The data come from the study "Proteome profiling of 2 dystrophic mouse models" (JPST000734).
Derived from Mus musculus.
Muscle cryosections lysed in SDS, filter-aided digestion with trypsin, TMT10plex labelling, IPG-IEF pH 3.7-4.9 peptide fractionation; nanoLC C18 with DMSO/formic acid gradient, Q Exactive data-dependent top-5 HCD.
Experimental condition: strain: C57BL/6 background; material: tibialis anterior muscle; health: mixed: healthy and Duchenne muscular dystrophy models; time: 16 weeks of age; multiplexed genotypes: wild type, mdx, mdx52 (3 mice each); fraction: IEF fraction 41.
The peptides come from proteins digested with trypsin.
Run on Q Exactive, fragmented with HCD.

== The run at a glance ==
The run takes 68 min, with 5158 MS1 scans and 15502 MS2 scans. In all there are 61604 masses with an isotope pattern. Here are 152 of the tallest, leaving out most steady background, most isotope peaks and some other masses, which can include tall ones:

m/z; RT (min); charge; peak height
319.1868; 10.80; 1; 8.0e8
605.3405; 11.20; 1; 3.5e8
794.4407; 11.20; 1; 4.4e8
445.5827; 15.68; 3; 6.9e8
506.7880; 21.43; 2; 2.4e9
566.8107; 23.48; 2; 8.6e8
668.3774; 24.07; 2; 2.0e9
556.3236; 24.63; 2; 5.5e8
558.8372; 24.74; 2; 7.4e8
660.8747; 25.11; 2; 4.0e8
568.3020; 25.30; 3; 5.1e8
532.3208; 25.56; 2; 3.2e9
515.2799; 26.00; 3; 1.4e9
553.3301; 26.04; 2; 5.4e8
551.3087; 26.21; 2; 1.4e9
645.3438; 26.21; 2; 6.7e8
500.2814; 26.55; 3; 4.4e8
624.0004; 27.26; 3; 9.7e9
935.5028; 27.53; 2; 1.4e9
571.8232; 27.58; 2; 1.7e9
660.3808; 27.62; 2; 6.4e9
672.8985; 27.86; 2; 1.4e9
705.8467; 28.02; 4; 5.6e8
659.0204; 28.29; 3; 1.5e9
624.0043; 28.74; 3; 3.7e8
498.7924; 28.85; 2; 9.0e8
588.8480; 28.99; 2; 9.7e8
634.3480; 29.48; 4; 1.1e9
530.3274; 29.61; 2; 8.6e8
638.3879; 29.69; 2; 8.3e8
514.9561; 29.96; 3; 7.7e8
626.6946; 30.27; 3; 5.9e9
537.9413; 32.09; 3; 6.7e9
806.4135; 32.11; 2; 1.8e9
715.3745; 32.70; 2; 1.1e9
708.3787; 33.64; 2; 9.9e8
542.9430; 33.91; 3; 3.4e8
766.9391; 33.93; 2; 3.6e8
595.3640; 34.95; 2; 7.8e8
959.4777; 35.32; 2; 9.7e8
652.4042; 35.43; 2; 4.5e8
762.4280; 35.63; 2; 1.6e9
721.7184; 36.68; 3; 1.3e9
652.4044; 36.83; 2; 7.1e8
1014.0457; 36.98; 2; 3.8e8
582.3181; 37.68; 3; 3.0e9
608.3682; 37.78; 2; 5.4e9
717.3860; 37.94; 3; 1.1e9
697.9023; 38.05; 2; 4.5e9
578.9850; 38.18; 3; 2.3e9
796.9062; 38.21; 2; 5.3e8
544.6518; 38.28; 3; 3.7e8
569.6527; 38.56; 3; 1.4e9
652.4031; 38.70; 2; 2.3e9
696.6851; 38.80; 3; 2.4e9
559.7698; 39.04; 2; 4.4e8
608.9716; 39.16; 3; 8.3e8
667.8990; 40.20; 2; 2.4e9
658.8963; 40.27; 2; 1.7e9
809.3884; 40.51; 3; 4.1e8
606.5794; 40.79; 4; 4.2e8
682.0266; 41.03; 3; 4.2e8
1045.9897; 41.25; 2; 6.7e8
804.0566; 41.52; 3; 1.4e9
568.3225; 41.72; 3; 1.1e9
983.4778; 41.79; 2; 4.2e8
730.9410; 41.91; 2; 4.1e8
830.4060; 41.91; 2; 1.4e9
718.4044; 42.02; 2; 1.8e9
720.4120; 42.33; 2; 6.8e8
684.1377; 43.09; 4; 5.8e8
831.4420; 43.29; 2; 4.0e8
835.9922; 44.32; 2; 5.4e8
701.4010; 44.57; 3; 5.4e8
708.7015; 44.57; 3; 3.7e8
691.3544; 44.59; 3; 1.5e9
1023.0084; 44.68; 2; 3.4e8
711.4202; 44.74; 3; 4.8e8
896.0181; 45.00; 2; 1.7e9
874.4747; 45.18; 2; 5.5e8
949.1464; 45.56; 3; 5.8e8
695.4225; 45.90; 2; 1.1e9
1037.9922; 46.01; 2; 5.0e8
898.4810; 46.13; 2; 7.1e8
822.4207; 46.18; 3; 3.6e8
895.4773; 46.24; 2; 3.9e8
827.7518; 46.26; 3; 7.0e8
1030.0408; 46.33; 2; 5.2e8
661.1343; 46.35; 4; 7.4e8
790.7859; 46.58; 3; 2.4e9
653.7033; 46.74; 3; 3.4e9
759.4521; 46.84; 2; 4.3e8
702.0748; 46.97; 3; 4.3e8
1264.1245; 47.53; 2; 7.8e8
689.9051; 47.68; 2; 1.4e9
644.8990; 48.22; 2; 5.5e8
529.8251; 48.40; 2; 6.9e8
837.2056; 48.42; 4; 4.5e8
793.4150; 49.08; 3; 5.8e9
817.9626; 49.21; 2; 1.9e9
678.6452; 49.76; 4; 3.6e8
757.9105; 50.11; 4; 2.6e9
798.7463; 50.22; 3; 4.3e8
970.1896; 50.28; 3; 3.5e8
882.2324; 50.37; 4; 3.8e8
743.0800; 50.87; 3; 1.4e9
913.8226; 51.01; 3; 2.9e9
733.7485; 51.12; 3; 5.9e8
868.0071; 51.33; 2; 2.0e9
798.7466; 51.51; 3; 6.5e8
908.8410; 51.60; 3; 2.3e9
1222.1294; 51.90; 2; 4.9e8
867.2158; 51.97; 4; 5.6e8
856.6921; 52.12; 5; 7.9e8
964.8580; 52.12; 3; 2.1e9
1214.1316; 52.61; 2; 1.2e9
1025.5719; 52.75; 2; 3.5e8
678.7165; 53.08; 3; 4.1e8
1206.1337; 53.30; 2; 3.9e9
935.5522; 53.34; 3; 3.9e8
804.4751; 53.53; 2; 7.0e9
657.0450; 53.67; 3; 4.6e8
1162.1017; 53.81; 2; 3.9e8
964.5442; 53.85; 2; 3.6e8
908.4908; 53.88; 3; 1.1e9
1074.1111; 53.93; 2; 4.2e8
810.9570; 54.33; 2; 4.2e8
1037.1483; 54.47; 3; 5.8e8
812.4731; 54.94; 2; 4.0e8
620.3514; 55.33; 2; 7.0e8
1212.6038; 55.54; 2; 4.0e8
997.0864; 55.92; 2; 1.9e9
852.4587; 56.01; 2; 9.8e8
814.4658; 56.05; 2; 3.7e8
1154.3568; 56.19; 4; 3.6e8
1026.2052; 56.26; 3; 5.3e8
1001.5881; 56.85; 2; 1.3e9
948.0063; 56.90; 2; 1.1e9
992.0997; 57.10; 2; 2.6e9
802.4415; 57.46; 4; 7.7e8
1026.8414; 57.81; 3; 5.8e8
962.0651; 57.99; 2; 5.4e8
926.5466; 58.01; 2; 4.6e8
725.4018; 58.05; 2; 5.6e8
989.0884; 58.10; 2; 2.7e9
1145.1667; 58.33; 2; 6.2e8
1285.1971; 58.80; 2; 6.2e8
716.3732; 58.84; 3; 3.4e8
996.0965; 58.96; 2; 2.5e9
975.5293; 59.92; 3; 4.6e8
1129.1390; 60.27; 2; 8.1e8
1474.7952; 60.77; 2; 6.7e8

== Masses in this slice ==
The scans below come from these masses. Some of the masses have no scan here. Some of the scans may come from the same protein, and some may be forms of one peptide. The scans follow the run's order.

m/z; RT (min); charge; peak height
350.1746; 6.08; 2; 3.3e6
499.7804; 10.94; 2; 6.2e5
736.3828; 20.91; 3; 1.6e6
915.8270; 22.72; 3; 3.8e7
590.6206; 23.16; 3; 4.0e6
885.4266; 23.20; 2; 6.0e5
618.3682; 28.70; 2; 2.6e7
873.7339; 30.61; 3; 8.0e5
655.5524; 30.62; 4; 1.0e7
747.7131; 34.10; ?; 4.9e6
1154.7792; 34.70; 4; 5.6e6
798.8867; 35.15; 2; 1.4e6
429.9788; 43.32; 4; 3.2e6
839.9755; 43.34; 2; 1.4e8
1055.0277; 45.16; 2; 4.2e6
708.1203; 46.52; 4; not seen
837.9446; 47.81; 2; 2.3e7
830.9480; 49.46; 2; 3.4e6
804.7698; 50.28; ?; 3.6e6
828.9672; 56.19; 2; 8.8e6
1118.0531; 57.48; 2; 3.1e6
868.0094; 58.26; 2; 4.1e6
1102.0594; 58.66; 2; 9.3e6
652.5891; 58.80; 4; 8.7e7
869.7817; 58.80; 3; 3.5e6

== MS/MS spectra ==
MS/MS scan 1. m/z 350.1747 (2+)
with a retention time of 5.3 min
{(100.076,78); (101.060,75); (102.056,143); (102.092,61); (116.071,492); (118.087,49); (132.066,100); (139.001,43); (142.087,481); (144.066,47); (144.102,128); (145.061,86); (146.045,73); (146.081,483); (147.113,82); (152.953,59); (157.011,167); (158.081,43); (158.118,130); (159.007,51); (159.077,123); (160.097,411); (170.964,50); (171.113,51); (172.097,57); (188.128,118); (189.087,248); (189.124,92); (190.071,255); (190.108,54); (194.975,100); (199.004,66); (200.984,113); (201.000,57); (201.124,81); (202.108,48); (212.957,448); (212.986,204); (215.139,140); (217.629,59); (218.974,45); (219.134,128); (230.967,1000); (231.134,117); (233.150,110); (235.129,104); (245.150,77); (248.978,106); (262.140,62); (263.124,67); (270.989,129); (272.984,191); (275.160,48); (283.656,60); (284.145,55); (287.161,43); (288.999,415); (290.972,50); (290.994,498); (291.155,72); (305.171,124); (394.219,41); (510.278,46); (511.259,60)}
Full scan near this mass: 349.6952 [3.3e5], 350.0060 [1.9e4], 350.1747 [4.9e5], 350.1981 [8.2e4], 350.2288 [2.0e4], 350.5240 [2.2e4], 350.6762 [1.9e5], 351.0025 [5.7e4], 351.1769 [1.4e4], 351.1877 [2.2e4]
Proposed sequence: not identified

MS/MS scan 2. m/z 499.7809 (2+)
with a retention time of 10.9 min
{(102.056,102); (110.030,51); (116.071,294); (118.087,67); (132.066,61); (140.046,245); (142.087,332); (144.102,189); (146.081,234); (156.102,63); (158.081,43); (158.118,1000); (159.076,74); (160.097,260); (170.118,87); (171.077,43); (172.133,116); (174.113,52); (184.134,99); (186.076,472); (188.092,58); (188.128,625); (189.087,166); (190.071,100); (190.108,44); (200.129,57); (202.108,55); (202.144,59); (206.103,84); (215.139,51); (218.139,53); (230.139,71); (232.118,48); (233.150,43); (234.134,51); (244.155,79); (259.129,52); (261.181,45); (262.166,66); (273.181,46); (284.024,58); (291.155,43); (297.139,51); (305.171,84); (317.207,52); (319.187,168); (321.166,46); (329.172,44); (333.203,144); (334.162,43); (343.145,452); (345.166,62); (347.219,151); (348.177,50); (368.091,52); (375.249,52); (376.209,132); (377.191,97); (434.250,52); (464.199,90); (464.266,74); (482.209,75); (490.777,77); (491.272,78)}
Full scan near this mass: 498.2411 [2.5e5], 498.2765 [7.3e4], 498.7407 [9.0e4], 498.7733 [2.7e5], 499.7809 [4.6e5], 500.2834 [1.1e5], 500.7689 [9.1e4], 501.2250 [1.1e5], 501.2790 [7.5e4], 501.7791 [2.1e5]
Proposed sequence: none found

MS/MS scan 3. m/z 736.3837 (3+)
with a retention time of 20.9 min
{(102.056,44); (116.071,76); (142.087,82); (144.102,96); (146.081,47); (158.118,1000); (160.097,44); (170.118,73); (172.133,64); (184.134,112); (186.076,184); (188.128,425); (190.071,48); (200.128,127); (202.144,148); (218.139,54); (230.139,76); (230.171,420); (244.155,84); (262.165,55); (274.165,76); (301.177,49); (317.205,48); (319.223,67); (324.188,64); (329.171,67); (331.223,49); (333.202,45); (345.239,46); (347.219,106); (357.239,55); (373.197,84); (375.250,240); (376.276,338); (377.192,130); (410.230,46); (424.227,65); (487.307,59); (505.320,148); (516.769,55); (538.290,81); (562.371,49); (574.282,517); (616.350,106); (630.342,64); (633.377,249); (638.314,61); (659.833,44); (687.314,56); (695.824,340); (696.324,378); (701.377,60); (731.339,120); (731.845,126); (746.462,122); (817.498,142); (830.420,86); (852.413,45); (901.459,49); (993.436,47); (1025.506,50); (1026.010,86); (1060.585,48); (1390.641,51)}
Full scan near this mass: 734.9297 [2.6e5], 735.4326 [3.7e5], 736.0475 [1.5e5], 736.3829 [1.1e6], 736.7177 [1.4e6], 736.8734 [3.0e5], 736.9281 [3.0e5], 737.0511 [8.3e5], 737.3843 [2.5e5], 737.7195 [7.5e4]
Proposed sequence: [TMT6plex]-SSSRAEANDQDAIQEK[TMT6plex] 99%
Peak assignments: b9^2 at 574.282 | tag ion at 230.171 | b11^2 M+1 at 696.324 | b11^2 at 695.824 | y1 at 376.276 | y3 at 633.377 | y2 at 505.320 | y5 at 817.498 | b12^2 M+1 at 731.845 | y4 at 746.462 | b12^2 at 731.339 | y3-NH3 at 616.350 | b6-NH3 at 830.420 | y2-H2O^2 at 244.155 | b6^2 at 424.227 | b4^2 at 324.188 | b4-NH3 at 630.342 | b10^2 at 638.314 | b5-NH3 at 701.377 | y2-H2O at 487.307 | b11-NH3^2 at 687.314 | b8^2 at 516.769 | b11 at 1390.641 | b7-NH3 at 901.459 | y7 at 1060.585 | b1 at 317.205 | immonium E at 102.056

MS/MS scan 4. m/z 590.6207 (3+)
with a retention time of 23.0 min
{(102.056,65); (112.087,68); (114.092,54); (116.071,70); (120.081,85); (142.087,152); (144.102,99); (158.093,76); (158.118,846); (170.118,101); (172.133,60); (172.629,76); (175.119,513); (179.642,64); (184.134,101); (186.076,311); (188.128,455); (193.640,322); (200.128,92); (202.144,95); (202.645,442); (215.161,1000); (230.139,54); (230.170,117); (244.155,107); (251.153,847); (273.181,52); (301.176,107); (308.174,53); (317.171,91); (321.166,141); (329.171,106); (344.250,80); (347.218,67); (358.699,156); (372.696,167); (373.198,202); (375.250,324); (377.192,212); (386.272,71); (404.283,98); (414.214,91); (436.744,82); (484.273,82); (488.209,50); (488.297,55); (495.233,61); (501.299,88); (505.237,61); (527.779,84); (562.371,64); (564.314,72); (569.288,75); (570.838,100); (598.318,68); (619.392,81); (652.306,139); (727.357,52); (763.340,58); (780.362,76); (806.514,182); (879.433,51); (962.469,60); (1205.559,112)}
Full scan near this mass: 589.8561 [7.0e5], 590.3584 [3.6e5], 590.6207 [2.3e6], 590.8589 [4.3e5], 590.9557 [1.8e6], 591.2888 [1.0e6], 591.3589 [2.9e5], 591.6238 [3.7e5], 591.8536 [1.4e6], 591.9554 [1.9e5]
Proposed sequence: [TMT6plex]-RN[Deamidated]NEM[Oxidation]VQFNTDR 99%
Peak assignments: b2^2 at 251.153 | y1 at 175.119 | b1^2 at 193.640 | b4^2 at 372.696 | y5 at 652.306 | tag ion at 230.170 | y10-CH4SO at 1205.559 | b2 at 501.299 | immonium F at 120.081 | b2-NH3 at 484.273 | y1-NH3 at 158.093 | y6 at 780.362 | parent-CH4SO^3 at 569.288 | b1 at 386.272 | b3-NH3 at 598.318 | immonium R-NH3 at 112.087 | immonium E at 102.056 | y4 at 505.237 | y8-CH4SO at 962.469 | y6-NH3 at 763.340 | b3^2 at 308.174 | b4-NH3 at 727.357 | y7 at 879.433 | y4-NH3 at 488.209

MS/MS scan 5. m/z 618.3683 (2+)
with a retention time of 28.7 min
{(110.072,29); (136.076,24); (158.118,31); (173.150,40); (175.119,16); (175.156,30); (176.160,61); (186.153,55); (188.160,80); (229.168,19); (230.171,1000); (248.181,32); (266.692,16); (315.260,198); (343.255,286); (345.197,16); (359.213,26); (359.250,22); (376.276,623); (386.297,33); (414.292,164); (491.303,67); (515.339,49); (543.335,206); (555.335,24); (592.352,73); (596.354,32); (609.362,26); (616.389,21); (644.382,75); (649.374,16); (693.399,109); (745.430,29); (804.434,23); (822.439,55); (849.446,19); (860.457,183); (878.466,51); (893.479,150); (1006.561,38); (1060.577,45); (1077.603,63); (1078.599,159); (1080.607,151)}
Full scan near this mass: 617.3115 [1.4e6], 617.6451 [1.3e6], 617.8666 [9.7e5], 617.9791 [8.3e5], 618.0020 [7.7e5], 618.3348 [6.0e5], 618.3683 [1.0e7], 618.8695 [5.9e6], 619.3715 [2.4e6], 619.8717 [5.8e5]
Proposed sequence: [TMT6plex]-LAETTDK[TMT6plex] 99%
Peak assignments: tag ion at 230.171 | y1 at 376.276 | b1 at 343.255 | b3 at 543.335 | a1 at 315.260 | b6 at 860.457 | b2 at 414.292 | y6 at 893.479 | y4 at 693.399 | b4 at 644.382 | y3 at 592.352 | y2 at 491.303 | y5 at 822.439 | a3 at 515.339 | a2 at 386.297 | b5 at 745.430 | parent-H2O^2 at 609.362 | y5-H2O at 804.434 | y1-NH3 at 359.250 | a4 at 616.389

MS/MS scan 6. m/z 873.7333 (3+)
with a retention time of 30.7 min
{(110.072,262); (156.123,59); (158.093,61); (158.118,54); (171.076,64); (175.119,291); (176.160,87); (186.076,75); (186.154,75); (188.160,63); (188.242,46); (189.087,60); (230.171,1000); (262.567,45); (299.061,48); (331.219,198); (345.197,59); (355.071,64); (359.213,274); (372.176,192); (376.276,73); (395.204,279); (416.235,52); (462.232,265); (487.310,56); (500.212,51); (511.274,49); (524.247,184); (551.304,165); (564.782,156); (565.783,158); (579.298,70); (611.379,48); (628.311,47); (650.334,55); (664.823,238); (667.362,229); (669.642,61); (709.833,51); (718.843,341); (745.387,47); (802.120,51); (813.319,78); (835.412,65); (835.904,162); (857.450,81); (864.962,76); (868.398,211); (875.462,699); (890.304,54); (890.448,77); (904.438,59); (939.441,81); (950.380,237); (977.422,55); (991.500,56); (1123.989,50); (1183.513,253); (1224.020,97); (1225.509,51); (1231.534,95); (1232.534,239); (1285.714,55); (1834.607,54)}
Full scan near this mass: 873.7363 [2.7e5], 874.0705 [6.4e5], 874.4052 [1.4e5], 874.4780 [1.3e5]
Proposed sequence: [TMT6plex]-EGYAW[Dioxidation]AEDK[TMT6plex]EHC[Carbamidomethyl]EEYGR 90%
Peak assignments: tag ion at 230.171 | y9^2 at 718.843 | y1 at 175.119 | y3 at 395.204 | b1 at 359.213 | immonium H at 110.072 | b8 at 1183.513 | y7 at 950.380 | b5 at 868.398 | a1 at 331.219 | y4 at 524.247 | a3 at 551.304 | b6 at 939.441 | y6 at 813.319 | b3 at 579.298 | b10^2 at 835.412 | y1-NH3 at 158.093 | b4 at 650.334 | b2 at 416.235 | y9-H2O^2 at 709.833

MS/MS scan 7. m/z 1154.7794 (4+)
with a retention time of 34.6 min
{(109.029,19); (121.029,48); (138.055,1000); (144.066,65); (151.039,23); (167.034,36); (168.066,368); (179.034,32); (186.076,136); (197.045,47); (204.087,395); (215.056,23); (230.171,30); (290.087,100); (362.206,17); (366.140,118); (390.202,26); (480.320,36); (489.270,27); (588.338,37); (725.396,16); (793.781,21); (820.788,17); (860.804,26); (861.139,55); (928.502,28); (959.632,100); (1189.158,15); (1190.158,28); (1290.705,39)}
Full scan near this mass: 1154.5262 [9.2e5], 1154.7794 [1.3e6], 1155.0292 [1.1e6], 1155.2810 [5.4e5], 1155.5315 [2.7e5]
Proposed sequence: [TMT6plex]-C[Carbamidomethyl]VVHYENSTVPEK[TMT6plex]K[TMT6plex] carrying about 2239 Da of N-glycan of unsettled composition 90%
Peak assignments: HexNAc fragment at 138.055 | HexNAc at 204.087 | HexNAc-2H2O at 168.066 | HexNAc-H2O at 186.076 | HexHexNAc at 366.140 | y4 at 959.632 | HexNAc fragment at 144.066 | Y1^3 M+1 at 861.139 | Y1^2 at 1290.705 | b3 at 588.338 | y4^2 at 480.320 | tag ion at 230.171 | Y2^3 at 928.502 | b2 at 489.270 | b1 at 390.202 | Y1^3 at 860.804 | a1 at 362.206 | b4 at 725.396 | Y0^2 at 1189.158

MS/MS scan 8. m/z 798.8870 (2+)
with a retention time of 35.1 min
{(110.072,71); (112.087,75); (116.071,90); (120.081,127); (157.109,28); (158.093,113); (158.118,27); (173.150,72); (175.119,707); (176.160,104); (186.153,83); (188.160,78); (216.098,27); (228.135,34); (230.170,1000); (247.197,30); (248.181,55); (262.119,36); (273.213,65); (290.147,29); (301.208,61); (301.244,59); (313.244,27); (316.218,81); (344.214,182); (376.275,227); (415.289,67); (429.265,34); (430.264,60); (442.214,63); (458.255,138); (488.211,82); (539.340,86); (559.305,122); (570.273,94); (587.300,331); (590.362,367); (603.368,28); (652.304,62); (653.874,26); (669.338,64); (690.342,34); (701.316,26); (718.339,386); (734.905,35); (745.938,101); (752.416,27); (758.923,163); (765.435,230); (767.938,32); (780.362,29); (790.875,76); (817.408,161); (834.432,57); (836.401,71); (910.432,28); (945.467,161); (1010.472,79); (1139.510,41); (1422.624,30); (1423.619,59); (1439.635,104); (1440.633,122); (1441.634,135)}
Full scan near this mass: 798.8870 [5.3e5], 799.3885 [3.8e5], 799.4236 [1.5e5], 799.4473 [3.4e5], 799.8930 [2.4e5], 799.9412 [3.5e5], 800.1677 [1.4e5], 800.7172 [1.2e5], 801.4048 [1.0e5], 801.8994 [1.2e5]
Relative to scan 4, this peptide measures about 173.08 Da lighter. The peaks in common include that scan's y1, y5 and y6.
Proposed sequence: [TMT6plex]-NNEMVQFNTDR 99%
Peak assignments: tag ion at 230.170 | y1 at 175.119 | b4 at 718.339 | b3 at 587.300 | b1 at 344.214 | b6 at 945.467 | b5 at 817.408 | b2 at 458.255 | immonium F at 120.081 | a3 at 559.305 | y1-NH3 at 158.093 | b3-NH3 at 570.273 | y4-NH3 at 488.211 | a1 at 316.218 | y8 at 1010.472 | immonium R-NH3 at 112.087 | y5 at 652.304 | a2 at 430.264 | y9 at 1139.510 | int FN at 262.119 | a4 at 690.342 | int VQ at 228.135 | y2 at 290.147 | y6 at 780.362 | y1-H2O at 157.109 | int NT at 216.098 | b4-NH3 at 701.316

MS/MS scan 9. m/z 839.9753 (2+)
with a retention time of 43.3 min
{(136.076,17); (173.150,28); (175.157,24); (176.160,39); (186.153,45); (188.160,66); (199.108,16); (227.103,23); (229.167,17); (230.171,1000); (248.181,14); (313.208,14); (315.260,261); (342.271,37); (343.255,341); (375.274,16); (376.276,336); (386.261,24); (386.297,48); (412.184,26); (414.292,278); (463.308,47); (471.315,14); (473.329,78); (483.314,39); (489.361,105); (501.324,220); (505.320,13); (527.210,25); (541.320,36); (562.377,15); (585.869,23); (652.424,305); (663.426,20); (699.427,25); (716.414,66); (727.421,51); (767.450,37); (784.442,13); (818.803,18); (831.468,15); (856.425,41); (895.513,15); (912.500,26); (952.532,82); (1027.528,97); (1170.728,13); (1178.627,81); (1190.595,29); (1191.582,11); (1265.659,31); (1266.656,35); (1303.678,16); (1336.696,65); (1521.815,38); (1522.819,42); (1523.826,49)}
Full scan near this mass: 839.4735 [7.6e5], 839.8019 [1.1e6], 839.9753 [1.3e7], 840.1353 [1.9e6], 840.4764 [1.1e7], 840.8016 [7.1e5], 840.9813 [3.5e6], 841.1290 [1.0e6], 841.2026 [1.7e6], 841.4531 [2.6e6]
Proposed sequence: [TMT6plex]-IASPEGQDYLK[TMT6plex] 99%
Peak assignments: tag ion at 230.171 | b1 at 343.255 | y1 at 376.276 | y3 at 652.424 | b2 at 414.292 | a1 at 315.260 | b3 at 501.324 | y2 at 489.361 | b8 at 1027.528 | y6 at 952.532 | y8 at 1178.627 | a3 at 473.329 | y10 at 1336.696 | b5 at 727.421 | a2 at 386.297 | b3-H2O at 483.314 | y4 at 767.450 | y9 M+1 at 1266.656 | y9 at 1265.659 | b9 at 1190.595 | b7 at 912.500 | int PEGQ at 412.184 | a5 at 699.427 | int PEGQD at 527.210 | int PE at 227.103 | immonium Y at 136.076 | b10 at 1303.678 | int PE-CO at 199.108 | parent-NH3^2 at 831.468 | y5 at 895.513 | b6 at 784.442

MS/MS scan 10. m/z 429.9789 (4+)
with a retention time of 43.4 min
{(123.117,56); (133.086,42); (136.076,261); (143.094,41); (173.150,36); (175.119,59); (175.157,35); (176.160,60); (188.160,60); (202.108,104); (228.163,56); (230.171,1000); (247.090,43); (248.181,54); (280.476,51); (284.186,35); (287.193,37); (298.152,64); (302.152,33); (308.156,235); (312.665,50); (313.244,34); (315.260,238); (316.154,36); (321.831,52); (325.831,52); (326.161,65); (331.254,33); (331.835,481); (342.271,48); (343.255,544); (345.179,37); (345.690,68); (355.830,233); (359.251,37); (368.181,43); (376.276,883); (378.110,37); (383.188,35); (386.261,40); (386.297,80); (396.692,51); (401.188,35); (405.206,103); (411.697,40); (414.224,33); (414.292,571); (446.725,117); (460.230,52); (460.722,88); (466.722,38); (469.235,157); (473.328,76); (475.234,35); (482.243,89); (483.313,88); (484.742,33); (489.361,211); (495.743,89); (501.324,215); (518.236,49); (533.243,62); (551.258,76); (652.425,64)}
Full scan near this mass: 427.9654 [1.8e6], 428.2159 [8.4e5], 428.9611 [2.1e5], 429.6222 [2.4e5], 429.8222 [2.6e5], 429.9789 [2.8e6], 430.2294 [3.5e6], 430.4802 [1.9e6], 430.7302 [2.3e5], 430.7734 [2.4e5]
Against scan 9, the neutral mass is about 37.95 Da heavier. The peaks in common include scan 9's b1, b2, b3, y1, y2 and y3.
Proposed sequence: [TMT6plex]-IASPEGQDYLK[TMT6plex], carrying a calcium ion in place of two protons (+37.947 Da) at an undetermined site 90%
Peak assignments: tag ion at 230.171 | y1 at 376.276 | b2 at 414.292 | b1 at 343.255 | immonium Y at 136.076 | a1 at 315.260 | b3 at 501.324 | y2 at 489.361 | y6^2 at 495.743 | b3-H2O at 483.313 | a2 at 386.297 | a3 at 473.328 | y7-H2O^2 at 551.258 | y3 at 652.425 | y1-NH3 at 359.251

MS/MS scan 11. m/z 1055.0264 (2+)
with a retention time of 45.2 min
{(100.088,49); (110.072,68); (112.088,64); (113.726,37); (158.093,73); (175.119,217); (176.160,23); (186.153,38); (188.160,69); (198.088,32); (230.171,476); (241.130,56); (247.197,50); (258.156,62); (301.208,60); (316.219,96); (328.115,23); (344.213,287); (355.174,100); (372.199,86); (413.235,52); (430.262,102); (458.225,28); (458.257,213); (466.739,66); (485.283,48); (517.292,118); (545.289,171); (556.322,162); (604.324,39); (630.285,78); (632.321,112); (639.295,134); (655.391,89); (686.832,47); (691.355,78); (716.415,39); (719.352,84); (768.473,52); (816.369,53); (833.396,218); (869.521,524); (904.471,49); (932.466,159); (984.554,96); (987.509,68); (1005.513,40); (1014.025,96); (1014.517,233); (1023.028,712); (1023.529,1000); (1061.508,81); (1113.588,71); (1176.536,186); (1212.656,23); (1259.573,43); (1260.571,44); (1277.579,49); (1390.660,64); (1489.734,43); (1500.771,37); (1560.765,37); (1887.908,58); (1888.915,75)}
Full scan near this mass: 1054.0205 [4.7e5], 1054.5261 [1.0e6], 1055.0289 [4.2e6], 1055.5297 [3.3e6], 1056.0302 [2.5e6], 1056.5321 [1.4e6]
Proposed sequence: [TMT6plex]-NNSSSNVEDTIVALNM[Oxidation]R 99%
Peak assignments: parent-CH4SO^2 M+1 at 1023.529 | parent-CH4SO^2 at 1023.028 | y8-CH4SO at 869.521 | tag ion at 230.171 | b1 at 344.213 | b6 at 833.396 | y1 at 175.119 | b2 at 458.257 | b9 at 1176.536 | b3 at 545.289 | y5-CH4SO at 556.322 | b7 at 932.466 | a3 at 517.292 | b4 at 632.321 | a2 at 430.262 | a1 at 316.219 | y9-CH4SO at 984.554 | y6-CH4SO at 655.391 | y3-CH4SO at 372.199 | b5 at 719.352 | b8 at 1061.508 | a5 at 691.355 | y1-NH3 at 158.093 | y10-CH4SO at 1113.588 | b11 at 1390.660 | immonium R-NH3 at 112.088 | y2-CH4SO at 258.156 | b6-NH3 at 816.369 | y7-CH4SO at 768.473 | b10 at 1277.579 | a7 at 904.471 | y4-CH4SO at 485.283 | b10-H2O M+1 at 1260.571 | b12 at 1489.734 | b10-H2O at 1259.573 | a4 at 604.324 | y14-CH4SO at 1500.771 | b13 at 1560.765 | y11-CH4SO at 1212.656

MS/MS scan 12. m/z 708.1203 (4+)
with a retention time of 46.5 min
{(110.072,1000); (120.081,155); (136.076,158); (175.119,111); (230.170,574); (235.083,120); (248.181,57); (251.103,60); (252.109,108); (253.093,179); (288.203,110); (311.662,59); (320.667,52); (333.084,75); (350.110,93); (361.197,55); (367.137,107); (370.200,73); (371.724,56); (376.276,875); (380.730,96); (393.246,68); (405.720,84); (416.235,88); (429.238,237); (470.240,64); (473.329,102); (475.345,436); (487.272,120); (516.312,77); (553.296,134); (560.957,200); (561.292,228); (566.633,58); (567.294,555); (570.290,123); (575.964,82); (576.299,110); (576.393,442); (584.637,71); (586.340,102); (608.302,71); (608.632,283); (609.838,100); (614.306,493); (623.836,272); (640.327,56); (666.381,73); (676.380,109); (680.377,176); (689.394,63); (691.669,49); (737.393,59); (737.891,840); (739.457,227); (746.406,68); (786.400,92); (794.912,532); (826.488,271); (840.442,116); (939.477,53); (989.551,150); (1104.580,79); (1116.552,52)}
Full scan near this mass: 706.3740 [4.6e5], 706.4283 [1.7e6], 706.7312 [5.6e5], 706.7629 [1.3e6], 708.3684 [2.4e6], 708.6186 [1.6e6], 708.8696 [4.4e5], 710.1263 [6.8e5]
Proposed sequence: [TMT6plex]-GEAVRDFEIIDNHDYSYTVK[TMT6plex] 99%
Peak assignments: immonium H at 110.072 | y1 at 376.276 | b11^2 at 737.891 | tag ion at 230.170 | b8^2 at 567.294 | b12^2 at 794.912 | b14^3 at 614.306 | y3 at 576.393 | y2 at 475.345 | b9^2 at 623.836 | y5 at 826.488 | b6^2 at 429.238 | y4 at 739.457 | int HD at 253.093 | b10^2 at 680.377 | immonium Y at 136.076 | immonium F at 120.081 | y6 at 989.551 | b3 at 487.272 | b6-NH3 at 840.442 | b13^3 M+1 at 576.299 | int NH at 252.109 | int DNH at 367.137 | b4 at 586.340 | b12-NH3^2 at 786.400 | b2 at 416.235 | b13^3 at 575.964 | y7 at 1104.580 | int YS at 251.103 | b5^2 at 371.724 | b8-NH3 at 1116.552

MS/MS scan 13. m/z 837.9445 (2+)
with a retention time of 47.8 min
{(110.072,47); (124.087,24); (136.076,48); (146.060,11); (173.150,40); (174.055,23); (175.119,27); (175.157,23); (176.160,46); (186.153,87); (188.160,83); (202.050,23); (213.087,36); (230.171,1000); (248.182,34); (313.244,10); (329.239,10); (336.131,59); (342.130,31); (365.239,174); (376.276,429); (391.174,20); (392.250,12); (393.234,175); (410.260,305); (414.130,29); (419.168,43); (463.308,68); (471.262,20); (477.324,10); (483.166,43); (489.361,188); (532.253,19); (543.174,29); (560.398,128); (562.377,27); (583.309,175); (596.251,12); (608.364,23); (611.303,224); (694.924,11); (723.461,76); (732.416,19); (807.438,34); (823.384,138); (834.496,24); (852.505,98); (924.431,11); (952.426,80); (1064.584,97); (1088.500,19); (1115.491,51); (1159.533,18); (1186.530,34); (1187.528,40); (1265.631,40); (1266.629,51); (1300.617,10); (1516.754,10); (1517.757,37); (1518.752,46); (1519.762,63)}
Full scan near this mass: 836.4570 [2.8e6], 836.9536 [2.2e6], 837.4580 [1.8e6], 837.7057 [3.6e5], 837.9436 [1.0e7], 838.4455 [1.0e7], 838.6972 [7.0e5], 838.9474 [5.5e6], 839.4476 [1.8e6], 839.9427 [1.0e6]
Proposed sequence: [TMT6plex]-YW[Dioxidation]PDEYALK[TMT6plex] 90%
Peak assignments: tag ion at 230.171 | y1 at 376.276 | b2 at 611.303 | y2 at 489.361 | b1 at 393.234 | a2 at 583.309 | a1 at 365.239 | b4 at 823.384 | y3 at 560.398 | y5 at 852.505 | y7 at 1064.584 | b5 at 952.426 | y4 at 723.461 | b6 at 1115.491 | y8-NH3 M+1 at 1266.629 | immonium Y at 136.076 | y8-NH3 at 1265.631 | b7 M+1 at 1187.528 | int PD at 213.087 | b7 at 1186.530 | int PDE at 342.130 | y5-H2O at 834.496 | a5 at 924.431

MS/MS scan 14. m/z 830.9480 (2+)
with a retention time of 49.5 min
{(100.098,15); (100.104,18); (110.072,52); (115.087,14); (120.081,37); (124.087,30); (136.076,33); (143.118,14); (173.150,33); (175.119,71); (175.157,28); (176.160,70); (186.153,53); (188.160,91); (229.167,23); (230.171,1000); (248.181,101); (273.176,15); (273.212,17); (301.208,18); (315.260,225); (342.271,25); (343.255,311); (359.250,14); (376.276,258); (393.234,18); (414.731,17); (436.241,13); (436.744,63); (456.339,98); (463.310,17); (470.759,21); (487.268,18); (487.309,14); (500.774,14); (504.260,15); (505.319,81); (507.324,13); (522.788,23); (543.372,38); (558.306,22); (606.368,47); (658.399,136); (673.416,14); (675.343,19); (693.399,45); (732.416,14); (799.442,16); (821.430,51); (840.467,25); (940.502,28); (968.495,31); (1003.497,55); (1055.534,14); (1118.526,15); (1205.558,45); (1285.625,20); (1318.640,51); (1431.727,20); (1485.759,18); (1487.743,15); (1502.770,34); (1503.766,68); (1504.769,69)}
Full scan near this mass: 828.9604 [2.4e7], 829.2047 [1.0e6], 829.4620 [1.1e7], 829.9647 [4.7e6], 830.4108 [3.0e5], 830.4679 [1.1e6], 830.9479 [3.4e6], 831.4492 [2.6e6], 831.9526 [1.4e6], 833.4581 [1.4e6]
Proposed sequence: [TMT6plex]-ILSDM[Dioxidation]FSTEK[TMT6plex] 90%
Peak assignments: tag ion at 230.171 | b1 at 343.255 | y1 at 376.276 | a1 at 315.260 | b4 at 658.399 | b2 at 456.339 | y2 at 505.319 | y6 at 1003.497 | y9 at 1318.640 | b5 at 821.430 | y3 at 606.368 | y4 at 693.399 | y8 at 1205.558 | b3 at 543.372 | immonium F at 120.081 | b6 at 968.495 | a6 at 940.502 | y5 at 840.467 | b9 at 1285.625 | y7 at 1118.526 | y2-H2O at 487.309 | b7 at 1055.534 | y1-NH3 at 359.250

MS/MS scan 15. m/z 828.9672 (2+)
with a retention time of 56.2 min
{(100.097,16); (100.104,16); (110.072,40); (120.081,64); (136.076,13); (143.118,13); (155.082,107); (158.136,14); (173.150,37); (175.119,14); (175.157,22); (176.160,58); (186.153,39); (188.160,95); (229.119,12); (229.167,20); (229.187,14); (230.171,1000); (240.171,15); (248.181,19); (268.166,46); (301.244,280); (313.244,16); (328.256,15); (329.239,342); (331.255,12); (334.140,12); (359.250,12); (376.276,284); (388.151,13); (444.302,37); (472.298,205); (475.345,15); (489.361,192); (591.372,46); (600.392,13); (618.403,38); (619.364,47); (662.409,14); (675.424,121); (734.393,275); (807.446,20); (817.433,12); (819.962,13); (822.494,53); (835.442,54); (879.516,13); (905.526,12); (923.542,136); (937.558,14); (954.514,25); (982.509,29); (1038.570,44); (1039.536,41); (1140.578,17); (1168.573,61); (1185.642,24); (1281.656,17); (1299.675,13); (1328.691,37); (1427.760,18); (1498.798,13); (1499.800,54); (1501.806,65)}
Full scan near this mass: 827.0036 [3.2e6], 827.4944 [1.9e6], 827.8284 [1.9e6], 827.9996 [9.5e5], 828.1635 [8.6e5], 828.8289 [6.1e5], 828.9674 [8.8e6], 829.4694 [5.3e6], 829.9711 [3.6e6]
Proposed sequence: [TMT6plex]-VE[Methyl]FDTFGELK[TMT6plex] 90%
Peak assignments: tag ion at 230.171 | b1 at 329.239 | y1 at 376.276 | a1 at 301.244 | b4 at 734.393 | b2 at 472.298 | y2 at 489.361 | y6 at 923.542 | y4 at 675.424 | immonium F at 120.081 | b8 at 1168.573 | b5 at 835.442 | y5 at 822.494 | b3 at 619.364 | a3 at 591.372 | y7 at 1038.570 | b7 at 1039.536 | y3 at 618.403 | y9 at 1328.691 | a2 at 444.302 | b6 at 982.509 | a6 at 954.514 | y8 at 1185.642 | a5 at 807.446 | a8 at 1140.578 | b9 at 1281.656 | parent-H2O^2 at 819.962 | y3-H2O at 600.392 | int FGE at 334.140 | b5-H2O at 817.433 | y1-NH3 at 359.250 | y6-H2O at 905.526

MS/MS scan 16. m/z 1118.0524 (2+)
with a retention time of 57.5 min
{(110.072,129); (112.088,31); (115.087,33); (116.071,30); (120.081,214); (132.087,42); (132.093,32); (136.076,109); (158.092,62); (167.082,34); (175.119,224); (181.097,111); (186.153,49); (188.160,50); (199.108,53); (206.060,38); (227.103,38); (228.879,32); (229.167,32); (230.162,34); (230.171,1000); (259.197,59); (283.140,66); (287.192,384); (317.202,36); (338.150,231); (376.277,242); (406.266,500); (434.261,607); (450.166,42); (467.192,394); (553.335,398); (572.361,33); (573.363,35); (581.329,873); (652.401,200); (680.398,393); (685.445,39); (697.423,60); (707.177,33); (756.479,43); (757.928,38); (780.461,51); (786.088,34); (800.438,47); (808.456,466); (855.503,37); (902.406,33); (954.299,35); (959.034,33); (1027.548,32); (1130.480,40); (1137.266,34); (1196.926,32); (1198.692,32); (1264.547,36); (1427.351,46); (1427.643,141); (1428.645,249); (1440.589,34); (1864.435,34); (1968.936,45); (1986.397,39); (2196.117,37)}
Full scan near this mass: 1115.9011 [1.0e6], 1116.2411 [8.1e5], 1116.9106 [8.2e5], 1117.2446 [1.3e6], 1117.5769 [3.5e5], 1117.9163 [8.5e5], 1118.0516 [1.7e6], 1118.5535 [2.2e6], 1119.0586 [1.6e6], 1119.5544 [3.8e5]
Proposed sequence: [TMT6plex]-GFFVQPTVFSNVTDEM[Dioxidation]R 90%
Peak assignments: tag ion at 230.171 | b3 at 581.329 | b2 at 434.261 | a2 at 406.266 | b5 at 808.456 | a3 at 553.335 | y3 at 467.192 | b4 at 680.398 | b1 at 287.192 | y2 at 338.150 | y1 at 175.119 | immonium F at 120.081 | a4 at 652.401 | y12 at 1427.643 | int PT-H2O at 181.097 | y1-NH3 at 158.092 | a1 at 259.197 | int PT at 199.108 | a5 at 780.461 | y3-NH3 at 450.166 | y9 at 1130.480 | immonium R-NH3 at 112.088

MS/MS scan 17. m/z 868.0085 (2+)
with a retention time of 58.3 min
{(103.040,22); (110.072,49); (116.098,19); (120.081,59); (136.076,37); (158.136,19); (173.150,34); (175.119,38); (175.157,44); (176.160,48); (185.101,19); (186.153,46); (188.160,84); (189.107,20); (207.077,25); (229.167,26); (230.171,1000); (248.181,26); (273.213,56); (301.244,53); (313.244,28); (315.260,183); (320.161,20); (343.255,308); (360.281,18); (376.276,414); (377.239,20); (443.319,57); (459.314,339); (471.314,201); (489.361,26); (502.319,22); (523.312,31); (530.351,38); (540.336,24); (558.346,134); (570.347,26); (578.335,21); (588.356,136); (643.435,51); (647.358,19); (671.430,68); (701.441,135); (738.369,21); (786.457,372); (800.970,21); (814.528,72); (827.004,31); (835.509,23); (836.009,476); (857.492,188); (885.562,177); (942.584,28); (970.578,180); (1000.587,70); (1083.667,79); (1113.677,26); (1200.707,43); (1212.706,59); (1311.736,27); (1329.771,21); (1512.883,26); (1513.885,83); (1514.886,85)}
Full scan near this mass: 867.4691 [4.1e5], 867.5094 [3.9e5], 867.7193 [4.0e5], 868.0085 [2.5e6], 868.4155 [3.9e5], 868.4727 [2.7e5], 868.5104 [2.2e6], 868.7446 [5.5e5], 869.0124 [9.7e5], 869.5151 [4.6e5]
Proposed sequence: [TMT6plex]-LQSLDALLEM[Oxidation]K[TMT6plex] 99%
Peak assignments: tag ion at 230.171 | parent-CH4SO^2 at 836.009 | y1 at 376.276 | b5 at 786.457 | y2-CH4SO at 459.314 | b1 at 343.255 | b2 at 471.314 | b6 at 857.492 | a1 at 315.260 | b7 at 970.578 | y6-CH4SO at 885.562 | y3-CH4SO at 588.356 | y4-CH4SO at 701.441 | b3 at 558.346 | b8 at 1083.667 | y5-CH4SO at 814.528 | y7-CH4SO at 1000.587 | b4 at 671.430 | b9 at 1212.706 | a2 at 443.319 | a4 at 643.435 | y9-CH4SO at 1200.707 | a3 at 530.351 | y2 at 523.312 | a7 at 942.584 | y8-CH4SO at 1113.677 | b3-H2O at 540.336

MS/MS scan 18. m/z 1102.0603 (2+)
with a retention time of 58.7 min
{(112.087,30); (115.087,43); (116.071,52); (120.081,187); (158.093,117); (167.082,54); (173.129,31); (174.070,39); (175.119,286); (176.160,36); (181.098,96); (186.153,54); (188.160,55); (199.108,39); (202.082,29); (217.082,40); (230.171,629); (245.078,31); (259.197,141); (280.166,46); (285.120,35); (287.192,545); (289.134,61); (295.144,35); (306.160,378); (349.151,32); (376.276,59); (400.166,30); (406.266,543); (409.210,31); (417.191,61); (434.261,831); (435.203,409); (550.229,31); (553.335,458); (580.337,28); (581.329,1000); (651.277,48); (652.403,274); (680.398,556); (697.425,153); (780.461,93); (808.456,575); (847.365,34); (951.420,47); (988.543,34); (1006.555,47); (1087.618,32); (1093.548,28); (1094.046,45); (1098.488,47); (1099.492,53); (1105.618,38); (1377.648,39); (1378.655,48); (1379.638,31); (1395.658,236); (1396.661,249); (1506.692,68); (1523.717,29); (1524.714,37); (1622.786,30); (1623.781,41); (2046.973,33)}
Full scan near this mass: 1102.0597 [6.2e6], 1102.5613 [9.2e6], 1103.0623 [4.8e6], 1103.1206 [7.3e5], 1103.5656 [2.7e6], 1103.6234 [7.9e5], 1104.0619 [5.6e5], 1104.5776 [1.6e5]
Relative to scan 16, the neutral mass is about 31.98 Da lighter. Shared peaks include scan 16's b1, b2, b3, b4, b5 and y1. Moved by the same mass: scan 16's y2 to 306.160, y3 to 435.203, y9 to 1098.488, y12 to 1395.658.
Proposed sequence: [TMT6plex]-GFFVQPTVFSNVTDEMR 99%
Peak assignments: b3 at 581.329 | b2 at 434.261 | tag ion at 230.171 | b5 at 808.456 | b4 at 680.398 | b1 at 287.192 | a2 at 406.266 | a3 at 553.335 | y3 at 435.203 | y2 at 306.160 | y1 at 175.119 | a4 at 652.403 | y12 M+1 at 1396.661 | y12 at 1395.658 | immonium F at 120.081 | a1 at 259.197 | y1-NH3 at 158.093 | int PT-H2O at 181.098 | a5 at 780.461 | y13-NH3 at 1506.692 | y2-NH3 at 289.134 | y3-H2O at 417.191 | y9 M+1 at 1099.492 | y5 at 651.277 | y12-H2O M+1 at 1378.655 | b7 at 1006.555 | y9 at 1098.488 | y8 at 951.420 | parent-NH3^2 M+1 at 1094.046 | y14 M+1 at 1623.781 | int TD at 217.082 | int PT at 199.108 | y12-H2O at 1377.648 | b8 at 1105.618 | y13 M+1 at 1524.714 | int FF at 295.144 | b7-H2O at 988.543 | y7-NH3 at 847.365 | int FSN at 349.151 | b8-H2O at 1087.618 | int DE at 245.078 | y4 at 550.229 | y14 at 1622.786 | immonium R-NH3 at 112.087 | int SN at 202.082 | y13 at 1523.717 | parent-NH3^2 at 1093.548

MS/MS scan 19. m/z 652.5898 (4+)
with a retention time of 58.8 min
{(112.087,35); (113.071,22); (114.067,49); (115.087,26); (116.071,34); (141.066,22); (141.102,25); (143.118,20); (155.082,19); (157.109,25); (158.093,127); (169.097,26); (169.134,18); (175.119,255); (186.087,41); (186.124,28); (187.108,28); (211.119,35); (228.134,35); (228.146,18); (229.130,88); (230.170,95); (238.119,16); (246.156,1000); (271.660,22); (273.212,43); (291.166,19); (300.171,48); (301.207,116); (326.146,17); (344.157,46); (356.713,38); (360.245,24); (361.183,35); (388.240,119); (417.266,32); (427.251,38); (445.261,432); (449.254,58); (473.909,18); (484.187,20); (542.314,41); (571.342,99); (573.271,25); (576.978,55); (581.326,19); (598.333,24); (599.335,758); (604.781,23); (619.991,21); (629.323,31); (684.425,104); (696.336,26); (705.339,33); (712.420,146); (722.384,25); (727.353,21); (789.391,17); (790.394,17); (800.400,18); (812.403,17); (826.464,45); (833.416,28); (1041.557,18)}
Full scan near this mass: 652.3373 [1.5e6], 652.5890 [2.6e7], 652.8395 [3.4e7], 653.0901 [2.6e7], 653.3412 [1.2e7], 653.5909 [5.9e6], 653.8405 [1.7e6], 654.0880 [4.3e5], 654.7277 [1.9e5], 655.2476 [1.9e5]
Proposed sequence: [TMT6plex]-ASGPGLNASGIPASLPVEFTIDAR plus a calcium ion in place of two protons (+37.947 Da), site not determined 90%
Peak assignments: y2 at 246.156 | b5 at 599.335 | b3 at 445.261 | y1 at 175.119 | b6 at 712.420 | y1-NH3 at 158.093 | b2 at 388.240 | b1 at 301.207 | a6 at 684.425 | a5 at 571.342 | tag ion at 230.170 | y2-NH3 at 229.130 | y3-NH3 at 344.157 | b7 at 826.464 | a1 at 273.212 | b4 at 542.314 | int NA at 186.087 | b3-H2O at 427.251 | immonium R-NH3 at 112.087 | int LN at 228.134 | y3 at 361.183 | a3 at 417.266 | int PA at 169.097 | y6 at 722.384 | y1-H2O at 157.109 | int PA-CO at 141.102 | a2 at 360.245 | y13^2 at 727.353 | b5-H2O at 581.326 | int GP at 155.082 | b10 at 1041.557 | y2-H2O at 228.146 | y15^2 at 812.403

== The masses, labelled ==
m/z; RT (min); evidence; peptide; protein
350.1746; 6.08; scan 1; no label; -
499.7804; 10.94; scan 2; no label; -
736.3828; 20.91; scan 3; [TMT6plex]-SSSRAEANDQDAIQEK[TMT6plex]; Myot
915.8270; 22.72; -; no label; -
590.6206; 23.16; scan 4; [TMT6plex]-RN[Deamidated]NEM[Oxidation]VQFNTDR; Myot
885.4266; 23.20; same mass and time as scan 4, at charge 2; [TMT6plex]-RN[Deamidated]NEM[Oxidation]VQFNTDR; Myot
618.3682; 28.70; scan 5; [TMT6plex]-LAETTDK[TMT6plex]; Ptpn11
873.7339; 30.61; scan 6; [TMT6plex]-EGYAW[Dioxidation]AEDK[TMT6plex]EHC[Carbamidomethyl]EEYGR; Rtcb
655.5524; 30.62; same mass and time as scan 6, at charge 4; [TMT6plex]-EGYAW[Dioxidation]AEDK[TMT6plex]EHC[Carbamidomethyl]EEYGR; Rtcb
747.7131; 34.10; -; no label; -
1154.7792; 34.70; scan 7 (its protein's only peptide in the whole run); [TMT6plex]-C[Carbamidomethyl]VVHYENSTVPEK[TMT6plex]K[TMT6plex] with an N-glycan of about 2239 Da, composition not settled; Hp (rests on one peptide)
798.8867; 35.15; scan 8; [TMT6plex]-NNEMVQFNTDR; Myot
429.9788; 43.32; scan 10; [TMT6plex]-IASPEGQDYLK[TMT6plex] with a calcium ion in place of two protons (+37.947 Da) (unlocalised); Rtcb
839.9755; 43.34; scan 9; [TMT6plex]-IASPEGQDYLK[TMT6plex]; Rtcb
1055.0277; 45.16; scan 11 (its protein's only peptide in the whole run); [TMT6plex]-NNSSSNVEDTIVALNM[Oxidation]R; Nup98 (rests on one peptide)
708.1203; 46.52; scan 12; [TMT6plex]-GEAVRDFEIIDNHDYSYTVK[TMT6plex]; Flnc
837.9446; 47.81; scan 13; [TMT6plex]-YW[Dioxidation]PDEYALK[TMT6plex]; Ptpn11
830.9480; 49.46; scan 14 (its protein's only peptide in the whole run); [TMT6plex]-ILSDM[Dioxidation]FSTEK[TMT6plex]; Ces1c (rests on one peptide)
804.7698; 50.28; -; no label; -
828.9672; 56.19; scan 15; [TMT6plex]-VE[Methyl]FDTFGELK[TMT6plex]; Fh
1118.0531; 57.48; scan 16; [TMT6plex]-GFFVQPTVFSNVTDEM[Dioxidation]R; Aldh1a1 (or a close relative)
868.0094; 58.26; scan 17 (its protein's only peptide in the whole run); [TMT6plex]-LQSLDALLEM[Oxidation]K[TMT6plex]; Fmnl1 (rests on one peptide)
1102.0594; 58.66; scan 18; [TMT6plex]-GFFVQPTVFSNVTDEMR; Aldh1a1 (or a close relative)
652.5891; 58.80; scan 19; [TMT6plex]-ASGPGLNASGIPASLPVEFTIDAR with a calcium ion in place of two protons (+37.947 Da); the site is not settled; Flnc
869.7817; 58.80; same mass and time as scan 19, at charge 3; [TMT6plex]-ASGPGLNASGIPASLPVEFTIDAR and a calcium ion in place of two protons (+37.947 Da), position not fixed by the fragments; Flnc

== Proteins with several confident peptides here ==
- Scans 3, 4 and 8: 3 peptides of Myotilin (Myot, Q9JIF9). These scans cover residues 229-244 and 382-393 of its 496 residues.
- Scans 5 and 13: 2 peptides of Tyrosine-protein phosphatase non-receptor type 11 (Ptpn11, P35235). These scans cover residues 236-242 and 370-378 of its 593 residues.
- Scans 6, 9 and 10: 2 peptides of RNA-splicing ligase RtcB homolog (Rtcb, Q99LF4). These scans cover residues 182-198 and 298-308 of its 505 residues.
- Scans 12 and 19: 2 peptides of Filamin-C (Flnc, Q8VHX6). These scans cover residues 913-932 and 1545-1568 of its 2726 residues.